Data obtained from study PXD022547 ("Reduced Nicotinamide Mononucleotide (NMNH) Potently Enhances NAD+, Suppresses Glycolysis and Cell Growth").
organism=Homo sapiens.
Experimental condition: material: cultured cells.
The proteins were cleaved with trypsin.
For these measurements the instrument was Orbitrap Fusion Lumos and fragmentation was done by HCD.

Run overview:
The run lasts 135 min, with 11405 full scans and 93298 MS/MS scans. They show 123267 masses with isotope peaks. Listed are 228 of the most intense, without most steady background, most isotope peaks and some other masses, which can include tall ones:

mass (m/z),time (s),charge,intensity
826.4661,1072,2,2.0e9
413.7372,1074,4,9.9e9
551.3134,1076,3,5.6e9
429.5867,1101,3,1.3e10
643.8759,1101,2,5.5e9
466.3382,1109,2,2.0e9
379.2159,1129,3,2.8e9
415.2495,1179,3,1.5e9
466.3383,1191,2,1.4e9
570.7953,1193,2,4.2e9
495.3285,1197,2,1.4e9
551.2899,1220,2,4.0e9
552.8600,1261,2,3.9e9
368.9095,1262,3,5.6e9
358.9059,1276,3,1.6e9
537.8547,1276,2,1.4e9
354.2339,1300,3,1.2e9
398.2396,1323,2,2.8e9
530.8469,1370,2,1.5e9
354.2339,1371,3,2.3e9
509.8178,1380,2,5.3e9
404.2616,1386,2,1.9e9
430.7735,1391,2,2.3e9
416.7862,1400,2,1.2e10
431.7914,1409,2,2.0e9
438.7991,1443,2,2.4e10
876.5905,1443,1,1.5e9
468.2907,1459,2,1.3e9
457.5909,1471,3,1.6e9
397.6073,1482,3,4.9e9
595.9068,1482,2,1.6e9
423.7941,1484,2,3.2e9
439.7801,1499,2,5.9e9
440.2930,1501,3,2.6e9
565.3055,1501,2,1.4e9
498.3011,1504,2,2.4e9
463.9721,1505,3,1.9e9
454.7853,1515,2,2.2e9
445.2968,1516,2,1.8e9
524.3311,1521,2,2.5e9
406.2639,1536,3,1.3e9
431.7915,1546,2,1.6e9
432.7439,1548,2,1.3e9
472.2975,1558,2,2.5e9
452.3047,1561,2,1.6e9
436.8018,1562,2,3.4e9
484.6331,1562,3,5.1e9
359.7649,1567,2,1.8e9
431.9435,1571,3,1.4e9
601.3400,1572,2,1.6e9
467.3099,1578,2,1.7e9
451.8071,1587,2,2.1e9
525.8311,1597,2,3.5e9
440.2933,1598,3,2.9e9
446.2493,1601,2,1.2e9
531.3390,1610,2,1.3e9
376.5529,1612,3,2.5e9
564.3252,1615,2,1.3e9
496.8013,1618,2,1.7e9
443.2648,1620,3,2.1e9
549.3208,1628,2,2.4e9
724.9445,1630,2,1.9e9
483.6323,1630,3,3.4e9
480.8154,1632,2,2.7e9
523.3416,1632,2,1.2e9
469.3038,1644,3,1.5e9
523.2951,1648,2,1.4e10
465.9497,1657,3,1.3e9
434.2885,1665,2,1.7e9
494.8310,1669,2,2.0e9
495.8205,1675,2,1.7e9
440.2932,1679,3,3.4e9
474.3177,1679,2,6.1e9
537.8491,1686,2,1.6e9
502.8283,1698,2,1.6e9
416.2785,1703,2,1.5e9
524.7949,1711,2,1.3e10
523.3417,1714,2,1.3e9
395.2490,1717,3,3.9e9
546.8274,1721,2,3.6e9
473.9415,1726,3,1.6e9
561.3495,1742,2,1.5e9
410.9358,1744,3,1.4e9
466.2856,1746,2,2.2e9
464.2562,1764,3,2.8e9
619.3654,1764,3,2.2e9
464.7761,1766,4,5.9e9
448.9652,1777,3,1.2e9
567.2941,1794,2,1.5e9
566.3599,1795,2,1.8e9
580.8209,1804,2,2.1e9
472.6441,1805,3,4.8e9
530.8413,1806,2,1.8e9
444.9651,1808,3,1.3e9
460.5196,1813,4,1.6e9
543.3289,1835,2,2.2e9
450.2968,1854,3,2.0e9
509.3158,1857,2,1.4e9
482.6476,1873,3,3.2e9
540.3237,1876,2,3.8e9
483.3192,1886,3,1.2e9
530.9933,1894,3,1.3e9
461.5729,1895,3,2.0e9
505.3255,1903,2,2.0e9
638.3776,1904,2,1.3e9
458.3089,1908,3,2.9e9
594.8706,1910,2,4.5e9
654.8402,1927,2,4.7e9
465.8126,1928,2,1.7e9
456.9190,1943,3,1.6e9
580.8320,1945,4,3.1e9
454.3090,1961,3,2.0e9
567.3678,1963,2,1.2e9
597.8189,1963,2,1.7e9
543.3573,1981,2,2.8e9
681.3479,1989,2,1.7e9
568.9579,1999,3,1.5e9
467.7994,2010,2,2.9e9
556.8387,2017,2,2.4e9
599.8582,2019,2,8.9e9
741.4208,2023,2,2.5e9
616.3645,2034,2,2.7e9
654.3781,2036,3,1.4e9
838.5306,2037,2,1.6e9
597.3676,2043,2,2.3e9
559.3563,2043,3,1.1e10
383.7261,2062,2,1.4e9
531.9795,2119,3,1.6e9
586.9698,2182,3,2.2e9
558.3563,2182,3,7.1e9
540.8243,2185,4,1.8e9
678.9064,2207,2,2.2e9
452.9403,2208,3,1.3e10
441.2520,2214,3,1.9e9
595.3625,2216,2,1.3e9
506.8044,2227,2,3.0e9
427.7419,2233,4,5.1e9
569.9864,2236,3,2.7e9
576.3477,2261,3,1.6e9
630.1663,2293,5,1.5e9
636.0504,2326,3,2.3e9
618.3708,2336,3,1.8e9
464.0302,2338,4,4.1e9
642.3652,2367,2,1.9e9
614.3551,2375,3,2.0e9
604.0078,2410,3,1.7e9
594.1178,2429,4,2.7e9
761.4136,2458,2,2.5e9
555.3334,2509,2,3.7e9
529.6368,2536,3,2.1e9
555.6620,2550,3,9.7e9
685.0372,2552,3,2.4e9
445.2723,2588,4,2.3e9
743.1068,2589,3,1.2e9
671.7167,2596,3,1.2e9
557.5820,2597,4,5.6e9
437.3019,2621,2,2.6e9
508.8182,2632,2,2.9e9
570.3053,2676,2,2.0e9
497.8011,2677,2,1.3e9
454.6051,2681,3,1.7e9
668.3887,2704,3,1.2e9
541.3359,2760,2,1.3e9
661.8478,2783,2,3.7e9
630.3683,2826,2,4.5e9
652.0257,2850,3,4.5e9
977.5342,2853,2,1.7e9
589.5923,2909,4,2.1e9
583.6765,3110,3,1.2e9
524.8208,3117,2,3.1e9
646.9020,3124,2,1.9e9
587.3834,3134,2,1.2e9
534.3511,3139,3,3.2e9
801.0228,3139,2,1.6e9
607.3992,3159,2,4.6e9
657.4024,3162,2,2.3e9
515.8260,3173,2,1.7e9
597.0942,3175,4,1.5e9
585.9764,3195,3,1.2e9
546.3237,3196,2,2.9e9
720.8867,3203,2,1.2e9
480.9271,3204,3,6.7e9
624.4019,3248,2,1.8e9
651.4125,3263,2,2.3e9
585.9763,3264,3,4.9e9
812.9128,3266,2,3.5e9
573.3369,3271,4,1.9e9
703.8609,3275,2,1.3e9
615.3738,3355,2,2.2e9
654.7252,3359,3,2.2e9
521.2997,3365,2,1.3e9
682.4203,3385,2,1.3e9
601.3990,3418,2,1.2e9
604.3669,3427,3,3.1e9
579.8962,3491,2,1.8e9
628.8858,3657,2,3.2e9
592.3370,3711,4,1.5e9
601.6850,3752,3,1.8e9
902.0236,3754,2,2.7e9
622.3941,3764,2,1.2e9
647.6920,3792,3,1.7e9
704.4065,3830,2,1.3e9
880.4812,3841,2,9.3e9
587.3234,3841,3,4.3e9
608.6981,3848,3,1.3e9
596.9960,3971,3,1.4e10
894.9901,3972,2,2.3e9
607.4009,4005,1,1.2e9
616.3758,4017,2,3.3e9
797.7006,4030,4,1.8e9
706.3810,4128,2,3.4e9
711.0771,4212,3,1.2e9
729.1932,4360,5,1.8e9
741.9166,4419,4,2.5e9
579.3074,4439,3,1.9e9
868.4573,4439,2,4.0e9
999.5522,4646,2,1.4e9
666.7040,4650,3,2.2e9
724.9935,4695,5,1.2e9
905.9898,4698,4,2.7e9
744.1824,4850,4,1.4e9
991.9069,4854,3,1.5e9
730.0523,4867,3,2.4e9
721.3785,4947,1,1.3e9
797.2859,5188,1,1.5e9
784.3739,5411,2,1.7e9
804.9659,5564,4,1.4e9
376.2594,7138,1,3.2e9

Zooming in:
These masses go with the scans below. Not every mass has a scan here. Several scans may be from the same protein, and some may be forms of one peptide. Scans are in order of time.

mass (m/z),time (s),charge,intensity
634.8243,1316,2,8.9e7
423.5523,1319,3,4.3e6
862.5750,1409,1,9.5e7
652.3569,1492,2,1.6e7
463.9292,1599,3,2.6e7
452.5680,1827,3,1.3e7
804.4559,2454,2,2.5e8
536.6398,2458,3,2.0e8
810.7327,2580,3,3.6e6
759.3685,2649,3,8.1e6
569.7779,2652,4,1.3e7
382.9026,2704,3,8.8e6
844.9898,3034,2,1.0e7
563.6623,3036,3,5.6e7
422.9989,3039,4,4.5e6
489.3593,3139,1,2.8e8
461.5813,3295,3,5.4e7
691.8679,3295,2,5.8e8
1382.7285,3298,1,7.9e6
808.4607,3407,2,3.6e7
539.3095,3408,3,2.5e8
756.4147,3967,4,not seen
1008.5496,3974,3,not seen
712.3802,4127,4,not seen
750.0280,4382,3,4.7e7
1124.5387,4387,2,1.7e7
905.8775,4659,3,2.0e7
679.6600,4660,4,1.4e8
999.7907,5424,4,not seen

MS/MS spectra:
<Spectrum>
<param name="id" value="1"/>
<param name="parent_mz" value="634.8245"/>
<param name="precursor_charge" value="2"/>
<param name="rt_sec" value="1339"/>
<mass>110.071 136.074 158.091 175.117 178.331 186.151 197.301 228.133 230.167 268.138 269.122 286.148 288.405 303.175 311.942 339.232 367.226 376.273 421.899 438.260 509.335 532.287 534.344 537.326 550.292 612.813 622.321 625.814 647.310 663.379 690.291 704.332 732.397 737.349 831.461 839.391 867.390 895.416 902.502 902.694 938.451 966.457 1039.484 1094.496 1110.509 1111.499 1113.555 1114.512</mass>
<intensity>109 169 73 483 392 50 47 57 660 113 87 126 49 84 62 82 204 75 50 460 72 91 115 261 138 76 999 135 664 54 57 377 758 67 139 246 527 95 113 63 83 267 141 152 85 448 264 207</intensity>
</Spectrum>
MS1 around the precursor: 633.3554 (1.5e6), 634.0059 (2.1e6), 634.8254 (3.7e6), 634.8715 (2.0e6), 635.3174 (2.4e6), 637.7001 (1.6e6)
Matches: {"[+229.1629]-GSGTN[+0.9840]GYVQR": "99%"}
Protein: Serine/arginine repetitive matrix protein 2 (SRRM2, Q9UQ35)
Ion assignments: 136.074 [imm(Y)], 158.091 [y1-NH3], 175.117 [y1], 228.133 [int. VQ], 230.167 [whole tag], 286.148 [y2-NH3], 303.175 [y2], 532.287 [b4], 622.321 [y5], 625.814 [parent-H2O^2], 647.310 [b5], 704.332 [b6], 737.349 [y6], 867.390 [b7], 895.416 [y8], 966.457 [b8]

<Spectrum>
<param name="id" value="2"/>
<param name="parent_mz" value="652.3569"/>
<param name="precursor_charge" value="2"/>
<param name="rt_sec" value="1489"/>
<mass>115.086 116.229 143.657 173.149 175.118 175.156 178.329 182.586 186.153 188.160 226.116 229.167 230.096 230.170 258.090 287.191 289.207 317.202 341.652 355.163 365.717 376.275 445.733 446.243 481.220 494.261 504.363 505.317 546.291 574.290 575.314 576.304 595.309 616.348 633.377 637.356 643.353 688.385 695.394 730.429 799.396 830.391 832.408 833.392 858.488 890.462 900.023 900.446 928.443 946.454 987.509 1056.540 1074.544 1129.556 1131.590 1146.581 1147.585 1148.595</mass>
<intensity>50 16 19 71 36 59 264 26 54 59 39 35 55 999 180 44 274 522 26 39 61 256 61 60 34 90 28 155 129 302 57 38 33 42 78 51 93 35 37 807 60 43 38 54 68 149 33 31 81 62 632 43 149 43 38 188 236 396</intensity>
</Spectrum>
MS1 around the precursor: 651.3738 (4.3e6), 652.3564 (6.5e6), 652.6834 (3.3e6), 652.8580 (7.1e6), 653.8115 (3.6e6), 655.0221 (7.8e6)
Matches: {"[+229.1629]-SPC[+57.0215]PQEK[+229.1629]": "99%"}
Protein: Serine/arginine repetitive matrix protein 2 (SRRM2, Q9UQ35)
Ion assignments: 226.116 [int. PQ], 230.096 [int. PC[+57.0215]-CO], 230.170 [whole tag], 258.090 [int. PC[+57.0215]], 289.207 [a1], 317.202 [b1], 355.163 [int. PQE], 365.717 [y4^2], 376.275 [y1], 445.733 [y5^2], 494.261 [y6^2], 505.317 [y2], 546.291 [a3], 574.290 [b3], 616.348 [y3-NH3], 633.377 [y3], 643.353 [parent-H2O^2], 730.429 [y4], 799.396 [b5], 890.462 [y5], 900.446 [a6], 928.443 [b6], 987.509 [y6]

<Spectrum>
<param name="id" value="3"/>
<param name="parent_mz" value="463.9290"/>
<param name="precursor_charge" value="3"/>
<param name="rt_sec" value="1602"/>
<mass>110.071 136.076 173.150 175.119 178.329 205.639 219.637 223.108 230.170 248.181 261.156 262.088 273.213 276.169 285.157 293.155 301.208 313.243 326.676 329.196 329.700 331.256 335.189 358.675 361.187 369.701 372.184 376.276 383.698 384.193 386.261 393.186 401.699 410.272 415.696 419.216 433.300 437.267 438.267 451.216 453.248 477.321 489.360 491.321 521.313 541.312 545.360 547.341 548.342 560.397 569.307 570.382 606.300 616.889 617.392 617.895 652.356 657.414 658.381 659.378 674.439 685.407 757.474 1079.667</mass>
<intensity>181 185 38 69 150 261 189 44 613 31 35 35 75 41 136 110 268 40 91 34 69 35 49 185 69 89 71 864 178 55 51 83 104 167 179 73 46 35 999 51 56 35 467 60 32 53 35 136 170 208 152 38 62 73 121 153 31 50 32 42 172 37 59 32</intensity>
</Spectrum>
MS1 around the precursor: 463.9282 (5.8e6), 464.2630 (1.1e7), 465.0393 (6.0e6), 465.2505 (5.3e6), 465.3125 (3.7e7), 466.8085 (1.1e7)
Matches: {"[+229.1629]-AHMM[+15.9949]NAIK[+229.1629]": "98%"}
Protein: Probable rRNA-processing protein EBP2 (EBNA1BP2, Q99848)
Ion assignments: 110.071 [imm(H)], 219.637 [b2^2], 230.170 [whole tag], 262.088 [int. M[+15.9949]N], 273.213 [a1], 285.157 [b3^2], 301.208 [b1], 358.675 [b4^2], 376.276 [y1], 410.272 [a2], 415.696 [b5^2], 438.267 [b2], 451.216 [b6^2], 489.360 [y2], 541.312 [a3], 560.397 [y3], 569.307 [b3], 657.414 [y4-NH3], 674.439 [y4], 757.474 [y5-CH4SO]

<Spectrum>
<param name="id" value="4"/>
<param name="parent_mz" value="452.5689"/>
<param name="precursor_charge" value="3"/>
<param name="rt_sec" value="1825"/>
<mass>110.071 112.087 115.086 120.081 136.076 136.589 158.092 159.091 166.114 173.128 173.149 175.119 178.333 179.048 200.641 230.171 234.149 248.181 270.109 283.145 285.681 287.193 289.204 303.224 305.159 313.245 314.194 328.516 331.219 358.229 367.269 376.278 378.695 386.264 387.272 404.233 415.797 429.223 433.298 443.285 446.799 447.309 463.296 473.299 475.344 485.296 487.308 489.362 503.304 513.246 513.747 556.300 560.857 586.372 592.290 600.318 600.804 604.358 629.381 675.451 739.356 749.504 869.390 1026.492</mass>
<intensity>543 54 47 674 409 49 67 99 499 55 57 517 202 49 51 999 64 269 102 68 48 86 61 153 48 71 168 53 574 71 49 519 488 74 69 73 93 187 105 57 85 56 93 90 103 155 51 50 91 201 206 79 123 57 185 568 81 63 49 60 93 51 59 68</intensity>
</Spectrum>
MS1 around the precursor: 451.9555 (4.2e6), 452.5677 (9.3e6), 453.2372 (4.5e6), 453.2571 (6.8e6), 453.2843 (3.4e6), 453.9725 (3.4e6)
Matches: {"[+229.1629]-TPGDFYDRR": "99%"}
Protein: Girdin (CCDC88A, Q3V6T2)
Ion assignments: 112.087 [imm(R-NH3)], 120.081 [imm(F)], 136.076 [imm(Y)], 158.092 [y1-NH3], 166.114 [y2^2], 175.119 [y1], 230.171 [whole tag], 270.109 [int. PGD], 303.224 [a1], 305.159 [y4^2], 314.194 [y2-NH3], 331.219 [b1], 378.695 [y5^2], 429.223 [y3-NH3], 485.296 [b3], 513.246 [y8^2], 513.747 [y8^2 isotope], 592.290 [y4-NH3], 600.318 [b4], 739.356 [y5-NH3]

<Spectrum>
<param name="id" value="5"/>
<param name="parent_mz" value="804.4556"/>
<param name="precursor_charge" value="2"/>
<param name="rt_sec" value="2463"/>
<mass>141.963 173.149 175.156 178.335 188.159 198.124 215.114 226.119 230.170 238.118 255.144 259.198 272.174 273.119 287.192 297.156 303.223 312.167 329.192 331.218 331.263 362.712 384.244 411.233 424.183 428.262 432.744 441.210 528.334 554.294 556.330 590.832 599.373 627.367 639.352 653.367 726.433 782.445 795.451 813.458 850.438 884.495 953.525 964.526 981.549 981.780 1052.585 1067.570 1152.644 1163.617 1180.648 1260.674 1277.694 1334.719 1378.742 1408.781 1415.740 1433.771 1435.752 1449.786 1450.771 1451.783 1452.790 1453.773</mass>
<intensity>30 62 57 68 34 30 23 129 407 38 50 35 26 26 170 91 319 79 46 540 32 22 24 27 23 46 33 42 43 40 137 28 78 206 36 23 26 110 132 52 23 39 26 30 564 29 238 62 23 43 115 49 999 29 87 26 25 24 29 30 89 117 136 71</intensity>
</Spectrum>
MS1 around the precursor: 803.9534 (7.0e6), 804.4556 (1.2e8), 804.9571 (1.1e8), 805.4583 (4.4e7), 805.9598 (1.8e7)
Matches: {"[+229.1629]-TPQAPASANLVGPR": "99%"}
Protein: Serine/arginine repetitive matrix protein 2 (SRRM2, Q9UQ35)
Ion assignments: 198.124 [int. PQ-CO], 226.119 [int. PQ], 230.170 [whole tag], 255.144 [y2-NH3], 272.174 [y2], 273.119 [int. SAN], 297.156 [int. PQA], 303.223 [a1], 312.167 [y3-NH3], 329.192 [y3], 331.218 [b1], 411.233 [y4-NH3], 428.262 [y4], 441.210 [int. PASAN], 528.334 [a3], 554.294 [int. PASANL], 556.330 [b3], 590.832 [y12^2], 599.373 [a4], 627.367 [b4], 639.352 [y13^2], 726.433 [y7], 795.451 [b6], 813.458 [y8], 884.495 [y9], 953.525 [b8], 964.526 [y10-NH3], 981.549 [y10], 1052.585 [y11], 1067.570 [b9], 1163.617 [b10-NH3], 1180.648 [b10], 1260.674 [y13-NH3], 1277.694 [y13]

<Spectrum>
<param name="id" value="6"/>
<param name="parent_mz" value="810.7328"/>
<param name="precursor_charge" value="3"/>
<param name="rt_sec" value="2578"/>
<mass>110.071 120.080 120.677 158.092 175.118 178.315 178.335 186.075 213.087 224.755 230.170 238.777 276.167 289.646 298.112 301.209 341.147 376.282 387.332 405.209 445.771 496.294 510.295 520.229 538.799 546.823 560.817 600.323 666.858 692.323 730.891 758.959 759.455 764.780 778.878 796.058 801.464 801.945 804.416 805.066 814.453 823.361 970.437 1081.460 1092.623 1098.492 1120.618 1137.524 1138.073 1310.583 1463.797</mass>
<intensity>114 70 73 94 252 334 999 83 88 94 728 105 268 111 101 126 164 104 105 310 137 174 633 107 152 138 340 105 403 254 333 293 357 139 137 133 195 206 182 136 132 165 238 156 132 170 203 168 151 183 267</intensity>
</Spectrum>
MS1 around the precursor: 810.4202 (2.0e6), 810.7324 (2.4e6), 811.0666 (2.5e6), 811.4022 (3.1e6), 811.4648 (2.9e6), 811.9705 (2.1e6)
Matches: {"[+229.1629]-K[+229.1629]ESSETPDQFMTADETR": "99%"}
Protein: CD44 antigen (CD44, P16070)
Ion assignments: 120.080 [imm(F)], 158.092 [y1-NH3], 175.118 [y1], 213.087 [int. PD], 230.170 [whole tag], 276.167 [y2], 341.147 [int. PDQ], 405.209 [y3], 445.771 [b4^2], 510.295 [b5^2], 520.229 [y4], 560.817 [b6^2], 666.858 [b8^2], 692.323 [y6], 730.891 [b9^2], 804.416 [b10^2], 805.066 [parent-NH3^3], 823.361 [y7], 970.437 [y8], 1081.460 [y9-NH3], 1098.492 [y9], 1120.618 [b6], 1310.583 [y11]

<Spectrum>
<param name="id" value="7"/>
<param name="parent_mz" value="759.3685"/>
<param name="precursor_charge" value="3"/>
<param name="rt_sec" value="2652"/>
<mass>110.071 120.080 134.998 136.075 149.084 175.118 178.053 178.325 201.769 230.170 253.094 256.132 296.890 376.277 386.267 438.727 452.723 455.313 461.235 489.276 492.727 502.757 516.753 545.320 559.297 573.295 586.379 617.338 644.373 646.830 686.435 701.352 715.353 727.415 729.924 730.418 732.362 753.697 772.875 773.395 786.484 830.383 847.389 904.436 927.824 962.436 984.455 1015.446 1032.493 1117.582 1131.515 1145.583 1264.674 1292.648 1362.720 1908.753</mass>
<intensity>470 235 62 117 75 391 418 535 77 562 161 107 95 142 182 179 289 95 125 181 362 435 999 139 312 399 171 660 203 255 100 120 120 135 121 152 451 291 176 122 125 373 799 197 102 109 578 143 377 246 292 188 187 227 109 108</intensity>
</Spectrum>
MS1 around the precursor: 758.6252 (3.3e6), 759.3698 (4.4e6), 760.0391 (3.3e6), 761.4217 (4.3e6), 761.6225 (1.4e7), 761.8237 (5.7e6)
Matches: {"[+229.1629]-REEMEQLFHDDQGGVTR": "99%"}
Protein: Thyroid receptor-interacting protein 11 (TRIP11, Q15643)
Ion assignments: 110.071 [imm(H)], 120.080 [imm(F)], 175.118 [y1], 230.170 [whole tag], 253.094 [int. HD], 386.267 [b1], 452.723 [b5^2], 489.276 [y5], 492.727 [y9^2], 516.753 [b6^2], 573.295 [b7^2], 617.338 [y6], 646.830 [b8^2], 715.353 [b9^2], 732.362 [y7], 753.697 [parent-NH3^3], 772.875 [b10^2], 830.383 [b11^2], 847.389 [y8], 904.436 [b5], 984.455 [y9], 1032.493 [b6], 1117.582 [a7], 1131.515 [y10], 1145.583 [b7], 1292.648 [b8]

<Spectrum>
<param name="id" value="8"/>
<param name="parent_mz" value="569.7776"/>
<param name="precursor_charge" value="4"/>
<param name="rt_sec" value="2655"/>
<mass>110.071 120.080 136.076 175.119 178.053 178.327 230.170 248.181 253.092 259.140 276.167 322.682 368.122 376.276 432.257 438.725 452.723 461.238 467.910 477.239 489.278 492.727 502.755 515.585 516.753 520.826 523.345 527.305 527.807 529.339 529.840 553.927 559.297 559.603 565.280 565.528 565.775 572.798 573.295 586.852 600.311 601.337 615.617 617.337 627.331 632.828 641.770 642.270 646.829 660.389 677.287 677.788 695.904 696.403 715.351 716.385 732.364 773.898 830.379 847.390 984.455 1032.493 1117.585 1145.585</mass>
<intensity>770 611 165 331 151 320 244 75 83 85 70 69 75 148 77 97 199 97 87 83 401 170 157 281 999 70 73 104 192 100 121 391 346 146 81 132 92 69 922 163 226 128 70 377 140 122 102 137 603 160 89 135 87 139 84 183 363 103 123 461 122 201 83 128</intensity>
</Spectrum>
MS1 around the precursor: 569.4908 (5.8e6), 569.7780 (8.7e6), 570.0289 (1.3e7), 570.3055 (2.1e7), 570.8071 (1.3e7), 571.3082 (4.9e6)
The same neutral mass as scan 7, at another charge and at about the same time. The peaks in common include scan 7's b11^2, y1, y5, y6, y7, y8, y9 and y9^2.
Matches: {"[+229.1629]-REEMEQLFHDDQGGVTR": "99%"}
Protein: Thyroid receptor-interacting protein 11 (TRIP11, Q15643)
Ion assignments: 110.071 [imm(H)], 120.080 [imm(F)], 175.119 [y1], 230.170 [whole tag], 253.092 [int. HD], 259.140 [y2-NH3], 276.167 [y2], 322.682 [b3^2], 368.122 [int. HDD], 432.257 [y4], 452.723 [b5^2], 477.239 [b9^3], 489.278 [y5], 492.727 [y9^2], 515.585 [b10^3], 516.753 [b6^2], 553.927 [b11^3], 565.280 [parent-H2O^4], 565.528 [parent-NH3^4], 565.775 [parent-NH3^4 isotope], 573.295 [b7^2], 600.311 [y6-NH3], 615.617 [b13^3], 617.337 [y6], 627.331 [b3-NH3], 646.829 [b8^2], 715.351 [b9^2], 732.364 [y7], 830.379 [b11^2], 847.390 [y8], 984.455 [y9], 1032.493 [b6], 1117.585 [a7], 1145.585 [b7]

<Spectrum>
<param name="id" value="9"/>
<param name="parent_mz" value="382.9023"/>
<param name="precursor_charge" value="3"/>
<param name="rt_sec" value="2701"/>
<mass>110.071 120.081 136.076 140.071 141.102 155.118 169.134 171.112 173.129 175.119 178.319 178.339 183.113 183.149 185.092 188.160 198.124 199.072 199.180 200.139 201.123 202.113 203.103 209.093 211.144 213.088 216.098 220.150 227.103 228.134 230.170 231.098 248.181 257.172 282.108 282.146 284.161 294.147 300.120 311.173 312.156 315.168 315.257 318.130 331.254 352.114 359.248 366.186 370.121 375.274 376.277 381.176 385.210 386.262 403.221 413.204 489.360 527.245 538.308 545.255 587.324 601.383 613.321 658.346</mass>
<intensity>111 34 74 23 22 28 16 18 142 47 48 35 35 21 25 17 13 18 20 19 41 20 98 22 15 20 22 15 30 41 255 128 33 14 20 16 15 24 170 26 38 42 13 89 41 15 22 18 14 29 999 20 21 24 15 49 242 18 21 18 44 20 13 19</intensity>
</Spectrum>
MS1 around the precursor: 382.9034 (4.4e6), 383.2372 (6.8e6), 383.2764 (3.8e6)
Matches: {"NTIVETLK[+229.1629]": "30%"}
Protein: Thyroid receptor-interacting protein 11 (TRIP11, Q15643), if the peptide is right
Ion assignments: 199.072 [b2-NH3], 216.098 [b2], 230.170 [whole tag], 311.173 [b3-H2O], 312.156 [b3-NH3], 359.248 [y1-NH3], 376.277 [y1], 489.360 [y2], 658.346 [b6]

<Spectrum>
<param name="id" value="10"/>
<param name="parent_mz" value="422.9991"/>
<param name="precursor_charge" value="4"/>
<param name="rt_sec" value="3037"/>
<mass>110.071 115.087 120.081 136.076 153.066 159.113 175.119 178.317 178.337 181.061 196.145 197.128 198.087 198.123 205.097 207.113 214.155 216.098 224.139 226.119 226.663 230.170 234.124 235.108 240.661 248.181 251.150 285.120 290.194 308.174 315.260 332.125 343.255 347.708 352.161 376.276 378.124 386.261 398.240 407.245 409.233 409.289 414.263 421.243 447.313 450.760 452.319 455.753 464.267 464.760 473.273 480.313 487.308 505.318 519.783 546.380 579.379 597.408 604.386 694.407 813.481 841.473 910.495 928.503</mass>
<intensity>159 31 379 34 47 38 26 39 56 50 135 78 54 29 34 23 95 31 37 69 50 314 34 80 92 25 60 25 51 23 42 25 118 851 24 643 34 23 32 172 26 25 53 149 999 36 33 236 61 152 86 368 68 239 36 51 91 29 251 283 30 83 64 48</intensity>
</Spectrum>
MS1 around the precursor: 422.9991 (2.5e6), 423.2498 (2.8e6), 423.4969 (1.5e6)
Matches: {"[+229.1629]-IHVDFSQSVAK[+229.1629]": "99%"}
Protein: Peptidyl-prolyl cis-trans isomerase-like 4 (PPIL4, Q8WUA2)
Ion assignments: 110.071 [imm(H)], 120.081 [imm(F)], 198.087 [int. SQ-H2O], 207.113 [int. FS-CO], 216.098 [int. SQ], 230.170 [whole tag], 235.108 [int. FS], 240.661 [b2^2], 290.194 [b3^2], 315.260 [a1], 343.255 [b1], 347.708 [b4^2], 352.161 [int. HVD], 376.276 [y1], 421.243 [b5^2], 447.313 [y2], 452.319 [a2], 455.753 [b6-H2O^2], 464.760 [b6^2], 480.313 [b2], 519.783 [b7-H2O^2], 546.380 [y3], 579.379 [b3], 694.407 [b4], 813.481 [a5], 841.473 [b5], 910.495 [b6-H2O], 928.503 [b6]

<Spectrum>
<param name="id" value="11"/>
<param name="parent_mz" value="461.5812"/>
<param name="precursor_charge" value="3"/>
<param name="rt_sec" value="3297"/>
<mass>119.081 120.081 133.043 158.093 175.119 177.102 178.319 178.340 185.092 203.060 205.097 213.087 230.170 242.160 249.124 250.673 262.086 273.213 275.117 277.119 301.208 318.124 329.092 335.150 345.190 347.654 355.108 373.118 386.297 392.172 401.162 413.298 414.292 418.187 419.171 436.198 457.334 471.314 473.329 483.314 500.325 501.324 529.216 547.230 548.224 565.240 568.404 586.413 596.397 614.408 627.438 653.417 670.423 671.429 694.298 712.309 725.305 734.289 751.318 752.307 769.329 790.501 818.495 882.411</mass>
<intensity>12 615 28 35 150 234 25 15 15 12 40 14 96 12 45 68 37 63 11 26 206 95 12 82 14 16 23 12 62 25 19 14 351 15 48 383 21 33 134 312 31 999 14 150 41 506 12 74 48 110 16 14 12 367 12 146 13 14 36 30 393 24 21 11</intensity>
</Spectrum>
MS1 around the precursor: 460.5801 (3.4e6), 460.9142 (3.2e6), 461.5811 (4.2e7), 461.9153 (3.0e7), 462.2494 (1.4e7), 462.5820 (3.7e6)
Matches: {"[+229.1629]-ALSIGFETC[+57.0215]R": "99%"}
Protein: CD44 antigen (CD44, P16070)
Ion assignments: 120.081 [imm(F)], 133.043 [imm(C(cam))], 158.093 [y1-NH3], 175.119 [y1], 177.102 [int. GF-CO], 205.097 [int. GF], 230.170 [whole tag], 249.124 [int. FE-CO], 262.086 [int. TC[+57.0215]], 273.213 [a1], 277.119 [int. FE], 301.208 [b1], 318.124 [y2-NH3], 335.150 [y2], 347.654 [y5-H2O^2], 386.297 [a2], 414.292 [b2], 418.187 [y3-H2O], 419.171 [y3-NH3], 436.198 [y3], 473.329 [a3], 483.314 [b3-H2O], 501.324 [b3], 547.230 [y4-H2O], 565.240 [y4], 586.413 [a4], 596.397 [b4-H2O], 614.408 [b4], 653.417 [b5-H2O], 671.429 [b5], 694.298 [y5-H2O], 712.309 [y5], 751.318 [y6-H2O], 752.307 [y6-NH3], 769.329 [y6], 790.501 [a6], 818.495 [b6], 882.411 [y7]

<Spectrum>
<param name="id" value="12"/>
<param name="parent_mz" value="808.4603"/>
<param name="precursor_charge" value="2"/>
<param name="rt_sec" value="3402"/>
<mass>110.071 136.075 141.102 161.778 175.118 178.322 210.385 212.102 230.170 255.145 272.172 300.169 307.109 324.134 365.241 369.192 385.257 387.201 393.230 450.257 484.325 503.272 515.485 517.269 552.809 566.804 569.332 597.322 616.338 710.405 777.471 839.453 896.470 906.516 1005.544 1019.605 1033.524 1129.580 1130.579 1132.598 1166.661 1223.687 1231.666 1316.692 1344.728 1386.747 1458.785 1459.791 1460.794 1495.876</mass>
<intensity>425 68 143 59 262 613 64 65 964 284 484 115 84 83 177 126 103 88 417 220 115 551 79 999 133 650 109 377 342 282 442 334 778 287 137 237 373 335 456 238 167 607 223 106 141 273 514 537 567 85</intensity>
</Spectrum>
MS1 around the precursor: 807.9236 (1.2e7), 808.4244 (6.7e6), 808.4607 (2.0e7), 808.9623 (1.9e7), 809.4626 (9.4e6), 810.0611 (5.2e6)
Matches: {"[+229.1629]-YGFIEGHVVIPR": "99%"}
Protein: CD44 antigen (CD44, P16070)
Ion assignments: 110.071 [imm(H)], 136.075 [imm(Y)], 175.118 [y1], 230.170 [whole tag], 255.145 [y2-NH3], 272.172 [y2], 365.241 [a1], 385.257 [y3], 393.230 [b1], 450.257 [b2], 484.325 [y4], 517.269 [b7^2], 566.804 [b8^2], 569.332 [a3], 597.322 [b3], 616.338 [b9^2], 710.405 [b4], 777.471 [y7], 839.453 [b5], 896.470 [b6], 906.516 [y8], 1019.605 [y9], 1033.524 [b7], 1132.598 [b8], 1166.661 [y10], 1223.687 [y11], 1231.666 [b9]

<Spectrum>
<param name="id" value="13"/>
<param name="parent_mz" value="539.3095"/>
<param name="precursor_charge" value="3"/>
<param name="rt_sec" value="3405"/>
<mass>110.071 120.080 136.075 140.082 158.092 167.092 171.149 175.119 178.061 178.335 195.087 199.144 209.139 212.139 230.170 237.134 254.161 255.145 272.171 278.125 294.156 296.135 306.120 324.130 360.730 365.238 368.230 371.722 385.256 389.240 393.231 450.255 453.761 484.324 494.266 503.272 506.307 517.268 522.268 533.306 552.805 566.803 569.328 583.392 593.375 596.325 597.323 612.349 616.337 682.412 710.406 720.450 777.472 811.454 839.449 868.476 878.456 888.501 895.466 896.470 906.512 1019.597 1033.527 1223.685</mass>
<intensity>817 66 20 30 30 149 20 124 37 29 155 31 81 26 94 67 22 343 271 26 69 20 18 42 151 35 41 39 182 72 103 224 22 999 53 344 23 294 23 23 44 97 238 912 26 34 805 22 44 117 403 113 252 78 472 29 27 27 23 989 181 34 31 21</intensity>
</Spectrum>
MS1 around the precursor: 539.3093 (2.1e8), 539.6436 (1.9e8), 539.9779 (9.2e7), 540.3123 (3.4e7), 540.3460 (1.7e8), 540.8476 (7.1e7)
The same neutral mass as scan 12, in a different charge state and at about the same time. The peaks in common include scan 12's y1, y2, y3, y4, y7, y8, y9 and y11.
Matches: {"[+229.1629]-YGFIEGHVVIPR": "99%"}
Protein: CD44 antigen (CD44, P16070)
Ion assignments: 110.071 [imm(H)], 120.080 [imm(F)], 136.075 [imm(Y)], 158.092 [y1-NH3], 167.092 [int. GH-CO], 171.149 [int. VV-CO], 175.119 [y1], 195.087 [int. GH], 199.144 [int. VV], 209.139 [int. HV-CO], 230.170 [whole tag], 237.134 [int. HV], 254.161 [y2-H2O], 255.145 [y2-NH3], 272.171 [y2], 294.156 [int. GHV], 306.120 [int. EGH-H2O], 324.130 [int. EGH], 360.730 [y6^2], 365.238 [a1], 368.230 [y3-NH3], 385.256 [y3], 389.240 [y7^2], 393.231 [b1], 450.255 [b2], 453.761 [y8^2], 484.324 [y4], 517.268 [b7^2], 533.306 [parent-H2O^3], 566.803 [b8^2], 569.328 [a3], 583.392 [y5], 597.323 [b3], 612.349 [y11^2], 616.337 [b9^2], 682.412 [a4], 710.406 [b4], 720.450 [y6], 777.472 [y7], 811.454 [a5], 839.449 [b5], 868.476 [a6], 878.456 [b6-H2O], 888.501 [y8-H2O], 896.470 [b6], 906.512 [y8], 1019.597 [y9], 1033.527 [b7], 1223.685 [y11]

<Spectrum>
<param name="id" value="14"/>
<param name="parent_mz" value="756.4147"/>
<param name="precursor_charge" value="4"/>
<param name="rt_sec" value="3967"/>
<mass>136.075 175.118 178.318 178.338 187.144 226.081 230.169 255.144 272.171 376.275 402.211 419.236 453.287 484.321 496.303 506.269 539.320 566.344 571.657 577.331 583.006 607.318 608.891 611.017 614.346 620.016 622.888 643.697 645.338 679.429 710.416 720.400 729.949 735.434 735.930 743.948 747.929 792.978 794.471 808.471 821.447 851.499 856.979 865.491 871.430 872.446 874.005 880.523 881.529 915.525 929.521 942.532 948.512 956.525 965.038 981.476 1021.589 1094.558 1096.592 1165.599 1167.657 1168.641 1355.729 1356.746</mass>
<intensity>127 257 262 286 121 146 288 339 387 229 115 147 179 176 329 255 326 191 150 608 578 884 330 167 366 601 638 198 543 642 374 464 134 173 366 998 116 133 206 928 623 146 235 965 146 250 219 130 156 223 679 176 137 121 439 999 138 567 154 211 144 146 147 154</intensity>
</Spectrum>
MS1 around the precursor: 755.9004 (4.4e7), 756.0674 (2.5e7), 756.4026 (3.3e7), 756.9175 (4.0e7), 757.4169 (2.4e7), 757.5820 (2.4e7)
Matches: {"[+229.1629]-RK[+229.1629]EATSILEENQALC[+57.0215]TITSFPR": "99%"}
Protein: Glutamate--cysteine ligase catalytic subunit (GCLC, P48506)
Ion assignments: 175.118 [y1], 230.169 [whole tag], 255.144 [y2-NH3], 272.171 [y2], 402.211 [y3-NH3], 419.236 [y3], 453.287 [b8^3], 496.303 [b9^3], 506.269 [y4], 539.320 [b10^3], 566.344 [b6^2], 577.331 [b11^3], 607.318 [y5], 620.016 [b12^3], 622.888 [b7^2], 643.697 [b13^3], 679.429 [b8^2], 720.400 [y6], 735.434 [b9-NH3^2], 743.948 [b9^2], 808.471 [b10^2], 821.447 [y7], 856.979 [b11-NH3^2], 865.491 [b11^2], 929.521 [b12^2], 956.525 [b13-NH3^2], 965.038 [b13^2], 981.476 [y8], 1021.589 [b14^2], 1094.558 [y9], 1165.599 [y10]
Likely also present: [+229.1629]-ATENPEQVASEGLPEPVLR, charge 3, m/z 755.74; its peaks: 484.321 [y4], 645.338 [b4], 710.416 [y6], 871.430 [b6], 880.523 [y8], 1096.592 [y10]

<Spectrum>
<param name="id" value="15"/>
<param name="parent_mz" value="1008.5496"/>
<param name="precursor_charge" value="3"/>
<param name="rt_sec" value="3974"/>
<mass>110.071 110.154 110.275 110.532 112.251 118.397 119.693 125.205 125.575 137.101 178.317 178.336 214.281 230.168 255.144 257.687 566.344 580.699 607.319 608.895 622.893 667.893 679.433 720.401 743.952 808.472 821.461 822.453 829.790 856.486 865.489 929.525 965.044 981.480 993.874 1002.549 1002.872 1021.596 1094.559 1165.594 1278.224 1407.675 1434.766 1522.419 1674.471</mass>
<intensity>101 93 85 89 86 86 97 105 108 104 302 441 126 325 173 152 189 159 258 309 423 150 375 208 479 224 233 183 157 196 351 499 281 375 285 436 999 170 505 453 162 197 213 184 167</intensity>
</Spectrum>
Matches: {"[+229.1629]-RK[+229.1629]EATSILEENQALC[+57.0215]TITSFPR isolated at M+1": "99%"}
Protein: Glutamate--cysteine ligase catalytic subunit (GCLC, P48506)
Ion assignments: 230.168 [whole tag], 255.144 [y2-NH3], 566.344 [b6^2], 607.319 [y5], 622.893 [b7^2], 679.433 [b8^2], 720.401 [y6], 743.952 [b9^2], 808.472 [b10^2], 821.461 [y7], 856.486 [b11-H2O^2], 865.489 [b11^2], 929.525 [b12^2], 965.044 [b13^2], 981.480 [y8], 1002.549 [parent-NH3^3], 1021.596 [b14^2], 1094.559 [y9], 1165.594 [y10]

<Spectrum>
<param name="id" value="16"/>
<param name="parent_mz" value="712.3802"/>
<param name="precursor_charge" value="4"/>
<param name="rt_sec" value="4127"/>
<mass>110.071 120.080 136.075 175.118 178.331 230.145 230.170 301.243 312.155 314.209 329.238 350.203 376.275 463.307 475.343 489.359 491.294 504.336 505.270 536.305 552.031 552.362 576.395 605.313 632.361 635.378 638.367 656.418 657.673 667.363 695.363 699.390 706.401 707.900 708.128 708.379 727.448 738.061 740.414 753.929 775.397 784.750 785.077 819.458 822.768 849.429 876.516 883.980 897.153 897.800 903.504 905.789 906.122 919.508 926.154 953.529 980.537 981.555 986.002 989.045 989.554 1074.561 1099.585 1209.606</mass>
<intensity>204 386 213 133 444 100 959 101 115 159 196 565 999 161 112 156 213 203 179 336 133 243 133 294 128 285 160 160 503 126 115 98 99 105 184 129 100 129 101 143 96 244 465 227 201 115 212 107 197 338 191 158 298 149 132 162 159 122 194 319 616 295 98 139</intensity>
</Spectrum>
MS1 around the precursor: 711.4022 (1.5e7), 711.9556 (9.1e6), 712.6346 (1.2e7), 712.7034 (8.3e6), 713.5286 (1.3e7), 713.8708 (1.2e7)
Matches: {"[+229.1629]-RPTDYFAEMAK[+229.1629]SDLQMQK[+229.1629]": "99%"}
Protein: Probable rRNA-processing protein EBP2 (EBNA1BP2, Q99848)
Ion assignments: 120.080 [imm(F)], 136.075 [imm(Y)], 230.170 [whole tag], 350.203 [b4^2], 376.275 [y1], 504.336 [y2], 505.270 [b6^2], 605.313 [b8^2], 635.378 [y3], 657.673 [b13^3], 695.363 [b14^3], 699.390 [b4], 708.128 [parent-NH3^4], 708.379 [parent-NH3^4 isotope], 738.061 [b15^3], 753.929 [y9^2], 819.458 [y10^2], 876.516 [y5], 883.980 [y11^2], 919.508 [y12^2], 986.002 [b13^2], 1074.561 [y14^2], 1209.606 [b8]

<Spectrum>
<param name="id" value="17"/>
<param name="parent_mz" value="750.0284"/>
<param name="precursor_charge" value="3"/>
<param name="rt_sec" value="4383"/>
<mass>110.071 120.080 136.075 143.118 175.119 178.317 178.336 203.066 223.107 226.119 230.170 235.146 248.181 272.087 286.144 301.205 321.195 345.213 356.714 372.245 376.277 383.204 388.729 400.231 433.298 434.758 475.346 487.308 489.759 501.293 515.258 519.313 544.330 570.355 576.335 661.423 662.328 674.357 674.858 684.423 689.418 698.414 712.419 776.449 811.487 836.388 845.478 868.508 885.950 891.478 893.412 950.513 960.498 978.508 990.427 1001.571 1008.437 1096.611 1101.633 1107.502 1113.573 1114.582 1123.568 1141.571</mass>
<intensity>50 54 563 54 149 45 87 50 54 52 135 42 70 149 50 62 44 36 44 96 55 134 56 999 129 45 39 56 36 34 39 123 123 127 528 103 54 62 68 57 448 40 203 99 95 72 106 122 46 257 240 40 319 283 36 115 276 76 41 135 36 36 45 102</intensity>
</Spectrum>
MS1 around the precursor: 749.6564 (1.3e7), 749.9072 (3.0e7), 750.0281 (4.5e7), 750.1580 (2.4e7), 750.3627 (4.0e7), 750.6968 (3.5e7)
Matches: {"[+229.1629]-AAFGISDSYVDGSSFDPQR": "99%"}
Protein: Serine/arginine repetitive matrix protein 2 (SRRM2, Q9UQ35)
Ion assignments: 120.080 [imm(F)], 136.075 [imm(Y)], 175.119 [y1], 203.066 [int. SD], 226.119 [int. PQ], 230.170 [whole tag], 301.205 [b1], 372.245 [b2], 383.204 [y3-NH3], 400.231 [y3], 515.258 [y4], 519.313 [b3], 576.335 [b4], 661.423 [a5], 662.328 [y5], 689.418 [b5], 776.449 [b6], 836.388 [y7], 891.478 [b7], 893.412 [y8], 950.513 [a8], 960.498 [b8-H2O], 978.508 [b8], 990.427 [y9-H2O], 1008.437 [y9], 1107.502 [y10], 1113.573 [a9], 1114.582 [a9 isotope], 1123.568 [b9-H2O], 1141.571 [b9]

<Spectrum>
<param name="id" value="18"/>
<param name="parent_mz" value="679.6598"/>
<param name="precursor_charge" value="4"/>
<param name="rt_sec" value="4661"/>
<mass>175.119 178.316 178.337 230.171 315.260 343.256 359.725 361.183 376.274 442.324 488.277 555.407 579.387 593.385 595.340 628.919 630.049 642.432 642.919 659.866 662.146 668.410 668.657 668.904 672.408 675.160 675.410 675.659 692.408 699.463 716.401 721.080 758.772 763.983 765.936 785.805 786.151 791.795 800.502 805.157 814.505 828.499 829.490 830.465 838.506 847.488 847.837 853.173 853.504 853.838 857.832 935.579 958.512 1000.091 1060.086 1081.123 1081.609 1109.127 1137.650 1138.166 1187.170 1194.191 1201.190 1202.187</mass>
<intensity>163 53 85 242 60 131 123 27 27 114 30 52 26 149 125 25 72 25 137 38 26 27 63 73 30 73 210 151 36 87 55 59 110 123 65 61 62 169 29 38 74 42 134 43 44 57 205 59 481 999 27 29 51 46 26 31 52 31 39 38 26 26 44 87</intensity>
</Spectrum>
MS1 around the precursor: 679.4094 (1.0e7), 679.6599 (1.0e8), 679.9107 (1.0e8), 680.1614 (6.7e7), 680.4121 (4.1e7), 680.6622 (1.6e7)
Matches: {"[+229.1629]-LVLSGEK[+229.1629]VLETLQEK[+229.1629]GER": "99%"}
Protein: Glutamate--cysteine ligase catalytic subunit (GCLC, P48506)
Ion assignments: 175.119 [y1], 230.171 [whole tag], 315.260 [a1], 343.256 [b1], 359.725 [y4^2], 361.183 [y3], 442.324 [b2], 488.277 [y6^2], 555.407 [b3], 593.385 [b7^2], 595.340 [y8^2], 630.049 [y12^3], 642.432 [b4], 642.919 [b8^2], 659.866 [y9^2], 675.160 [parent-H2O^4], 675.410 [parent-NH3^4], 675.659 [parent-NH3^4 isotope], 699.463 [b5], 716.401 [y10^2], 721.080 [y15^3], 758.772 [y16^3], 763.983 [b10^2], 765.936 [y11^2], 785.805 [b15^3], 791.795 [y17^3], 814.505 [b11^2], 828.499 [b6], 829.490 [y5-H2O], 830.465 [y5-NH3], 847.488 [y5], 847.837 [b17^3], 935.579 [y12-H2O^2], 958.512 [y6-NH3], 1000.091 [y13-H2O^2], 1081.123 [y15^2], 1137.650 [y16^2], 1187.170 [y17^2]

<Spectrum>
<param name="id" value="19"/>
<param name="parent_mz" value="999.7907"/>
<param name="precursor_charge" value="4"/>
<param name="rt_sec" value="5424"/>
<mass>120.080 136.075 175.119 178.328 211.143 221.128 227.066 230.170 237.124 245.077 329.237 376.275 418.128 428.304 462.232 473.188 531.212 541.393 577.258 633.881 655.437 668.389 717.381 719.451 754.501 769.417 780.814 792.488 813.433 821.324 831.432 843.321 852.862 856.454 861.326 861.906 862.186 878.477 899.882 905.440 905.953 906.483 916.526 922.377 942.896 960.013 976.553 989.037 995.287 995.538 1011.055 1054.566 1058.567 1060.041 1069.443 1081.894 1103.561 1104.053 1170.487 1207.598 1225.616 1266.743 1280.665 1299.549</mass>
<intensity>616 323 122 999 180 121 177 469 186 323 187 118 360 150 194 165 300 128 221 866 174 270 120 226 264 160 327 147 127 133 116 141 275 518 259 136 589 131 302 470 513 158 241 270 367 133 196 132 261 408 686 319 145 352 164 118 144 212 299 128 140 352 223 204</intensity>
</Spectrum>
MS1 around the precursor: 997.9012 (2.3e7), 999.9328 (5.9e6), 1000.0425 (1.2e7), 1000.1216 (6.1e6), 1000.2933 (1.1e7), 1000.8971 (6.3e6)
Matches: {"[+229.1629]-VVINVPIFK[+229.1629]DK[+229.1629]NTPSPFIETFTEDDEASR": "99%"}
Protein: Glutamate--cysteine ligase catalytic subunit (GCLC, P48506)
Ion assignments: 120.080 [imm(F)], 175.119 [y1], 230.170 [whole tag], 329.237 [b1], 428.304 [b2], 462.232 [y4], 541.393 [b3], 577.258 [y5], 655.437 [b4], 719.451 [b13^3], 754.501 [b5], 780.814 [b15^3], 792.488 [b10^2], 821.324 [y7], 862.186 [b17^3], 899.882 [b18^3], 922.377 [y8], 942.896 [b19^3], 995.287 [parent-H2O^4], 995.538 [parent-NH3^4], 1069.443 [y9], 1170.487 [y10], 1299.549 [y11]

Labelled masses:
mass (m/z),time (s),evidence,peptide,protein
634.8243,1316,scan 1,[+229.1629]-GSGTN[+0.9840]GYVQR,SRRM2
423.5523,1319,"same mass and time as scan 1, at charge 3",[+229.1629]-GSGTN[+0.9840]GYVQR,SRRM2
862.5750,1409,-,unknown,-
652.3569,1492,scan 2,[+229.1629]-SPC[+57.0215]PQEK[+229.1629],SRRM2
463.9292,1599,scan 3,[+229.1629]-AHMM[+15.9949]NAIK[+229.1629],EBNA1BP2
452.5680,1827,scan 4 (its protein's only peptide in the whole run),[+229.1629]-TPGDFYDRR,CCDC88A (rests on one peptide)
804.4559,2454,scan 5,[+229.1629]-TPQAPASANLVGPR,SRRM2
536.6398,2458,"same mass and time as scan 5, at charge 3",[+229.1629]-TPQAPASANLVGPR,SRRM2
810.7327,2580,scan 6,[+229.1629]-K[+229.1629]ESSETPDQFMTADETR,CD44
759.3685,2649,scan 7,[+229.1629]-REEMEQLFHDDQGGVTR,TRIP11
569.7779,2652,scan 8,[+229.1629]-REEMEQLFHDDQGGVTR,TRIP11
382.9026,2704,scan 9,NTIVETLK[+229.1629] (only a guess),"TRIP11, if the peptide is right"
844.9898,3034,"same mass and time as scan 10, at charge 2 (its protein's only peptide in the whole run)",[+229.1629]-IHVDFSQSVAK[+229.1629],PPIL4 (rests on one peptide)
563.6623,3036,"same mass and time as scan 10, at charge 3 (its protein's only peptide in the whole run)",[+229.1629]-IHVDFSQSVAK[+229.1629],PPIL4 (rests on one peptide)
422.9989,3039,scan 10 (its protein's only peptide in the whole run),[+229.1629]-IHVDFSQSVAK[+229.1629],PPIL4 (rests on one peptide)
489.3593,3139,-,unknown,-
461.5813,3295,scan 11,[+229.1629]-ALSIGFETC[+57.0215]R,CD44
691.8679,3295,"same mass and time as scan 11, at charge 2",[+229.1629]-ALSIGFETC[+57.0215]R,CD44
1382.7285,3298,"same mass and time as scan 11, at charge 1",[+229.1629]-ALSIGFETC[+57.0215]R,CD44
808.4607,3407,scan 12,[+229.1629]-YGFIEGHVVIPR,CD44
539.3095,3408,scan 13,[+229.1629]-YGFIEGHVVIPR,CD44
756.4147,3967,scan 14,[+229.1629]-RK[+229.1629]EATSILEENQALC[+57.0215]TITSFPR,GCLC
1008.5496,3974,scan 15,[+229.1629]-RK[+229.1629]EATSILEENQALC[+57.0215]TITSFPR isolated at M+1,GCLC
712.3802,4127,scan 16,[+229.1629]-RPTDYFAEMAK[+229.1629]SDLQMQK[+229.1629],EBNA1BP2
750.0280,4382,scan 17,[+229.1629]-AAFGISDSYVDGSSFDPQR,SRRM2
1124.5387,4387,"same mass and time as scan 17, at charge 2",[+229.1629]-AAFGISDSYVDGSSFDPQR,SRRM2
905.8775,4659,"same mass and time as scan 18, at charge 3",[+229.1629]-LVLSGEK[+229.1629]VLETLQEK[+229.1629]GER,GCLC
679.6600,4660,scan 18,[+229.1629]-LVLSGEK[+229.1629]VLETLQEK[+229.1629]GER,GCLC
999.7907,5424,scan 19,[+229.1629]-VVINVPIFK[+229.1629]DK[+229.1629]NTPSPFIETFTEDDEASR,GCLC

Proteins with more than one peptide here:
- Scans 1, 2, 5 and 17: 4 peptides of Serine/arginine repetitive matrix protein 2 (SRRM2, Q9UQ35). These scans cover residues 12-21, 137-155, 1014-1020 and 2329-2342 of its 2752 residues.
- Scans 3 and 16: 2 peptides of Probable rRNA-processing protein EBP2 (EBNA1BP2, Q99848). These scans cover residues 132-149 and 193-200 of its 306 residues.
- Scans 6, 11, 12 and 13: 3 peptides of CD44 antigen (CD44, P16070). These scans cover residues 69-90 and 715-731 of its 742 residues.
- Scans 14, 15, 18 and 19: 3 peptides of Glutamate--cysteine ligase catalytic subunit (GCLC, P48506). These scans cover residues 67-84, 128-149 and 201-229 of its 637 residues.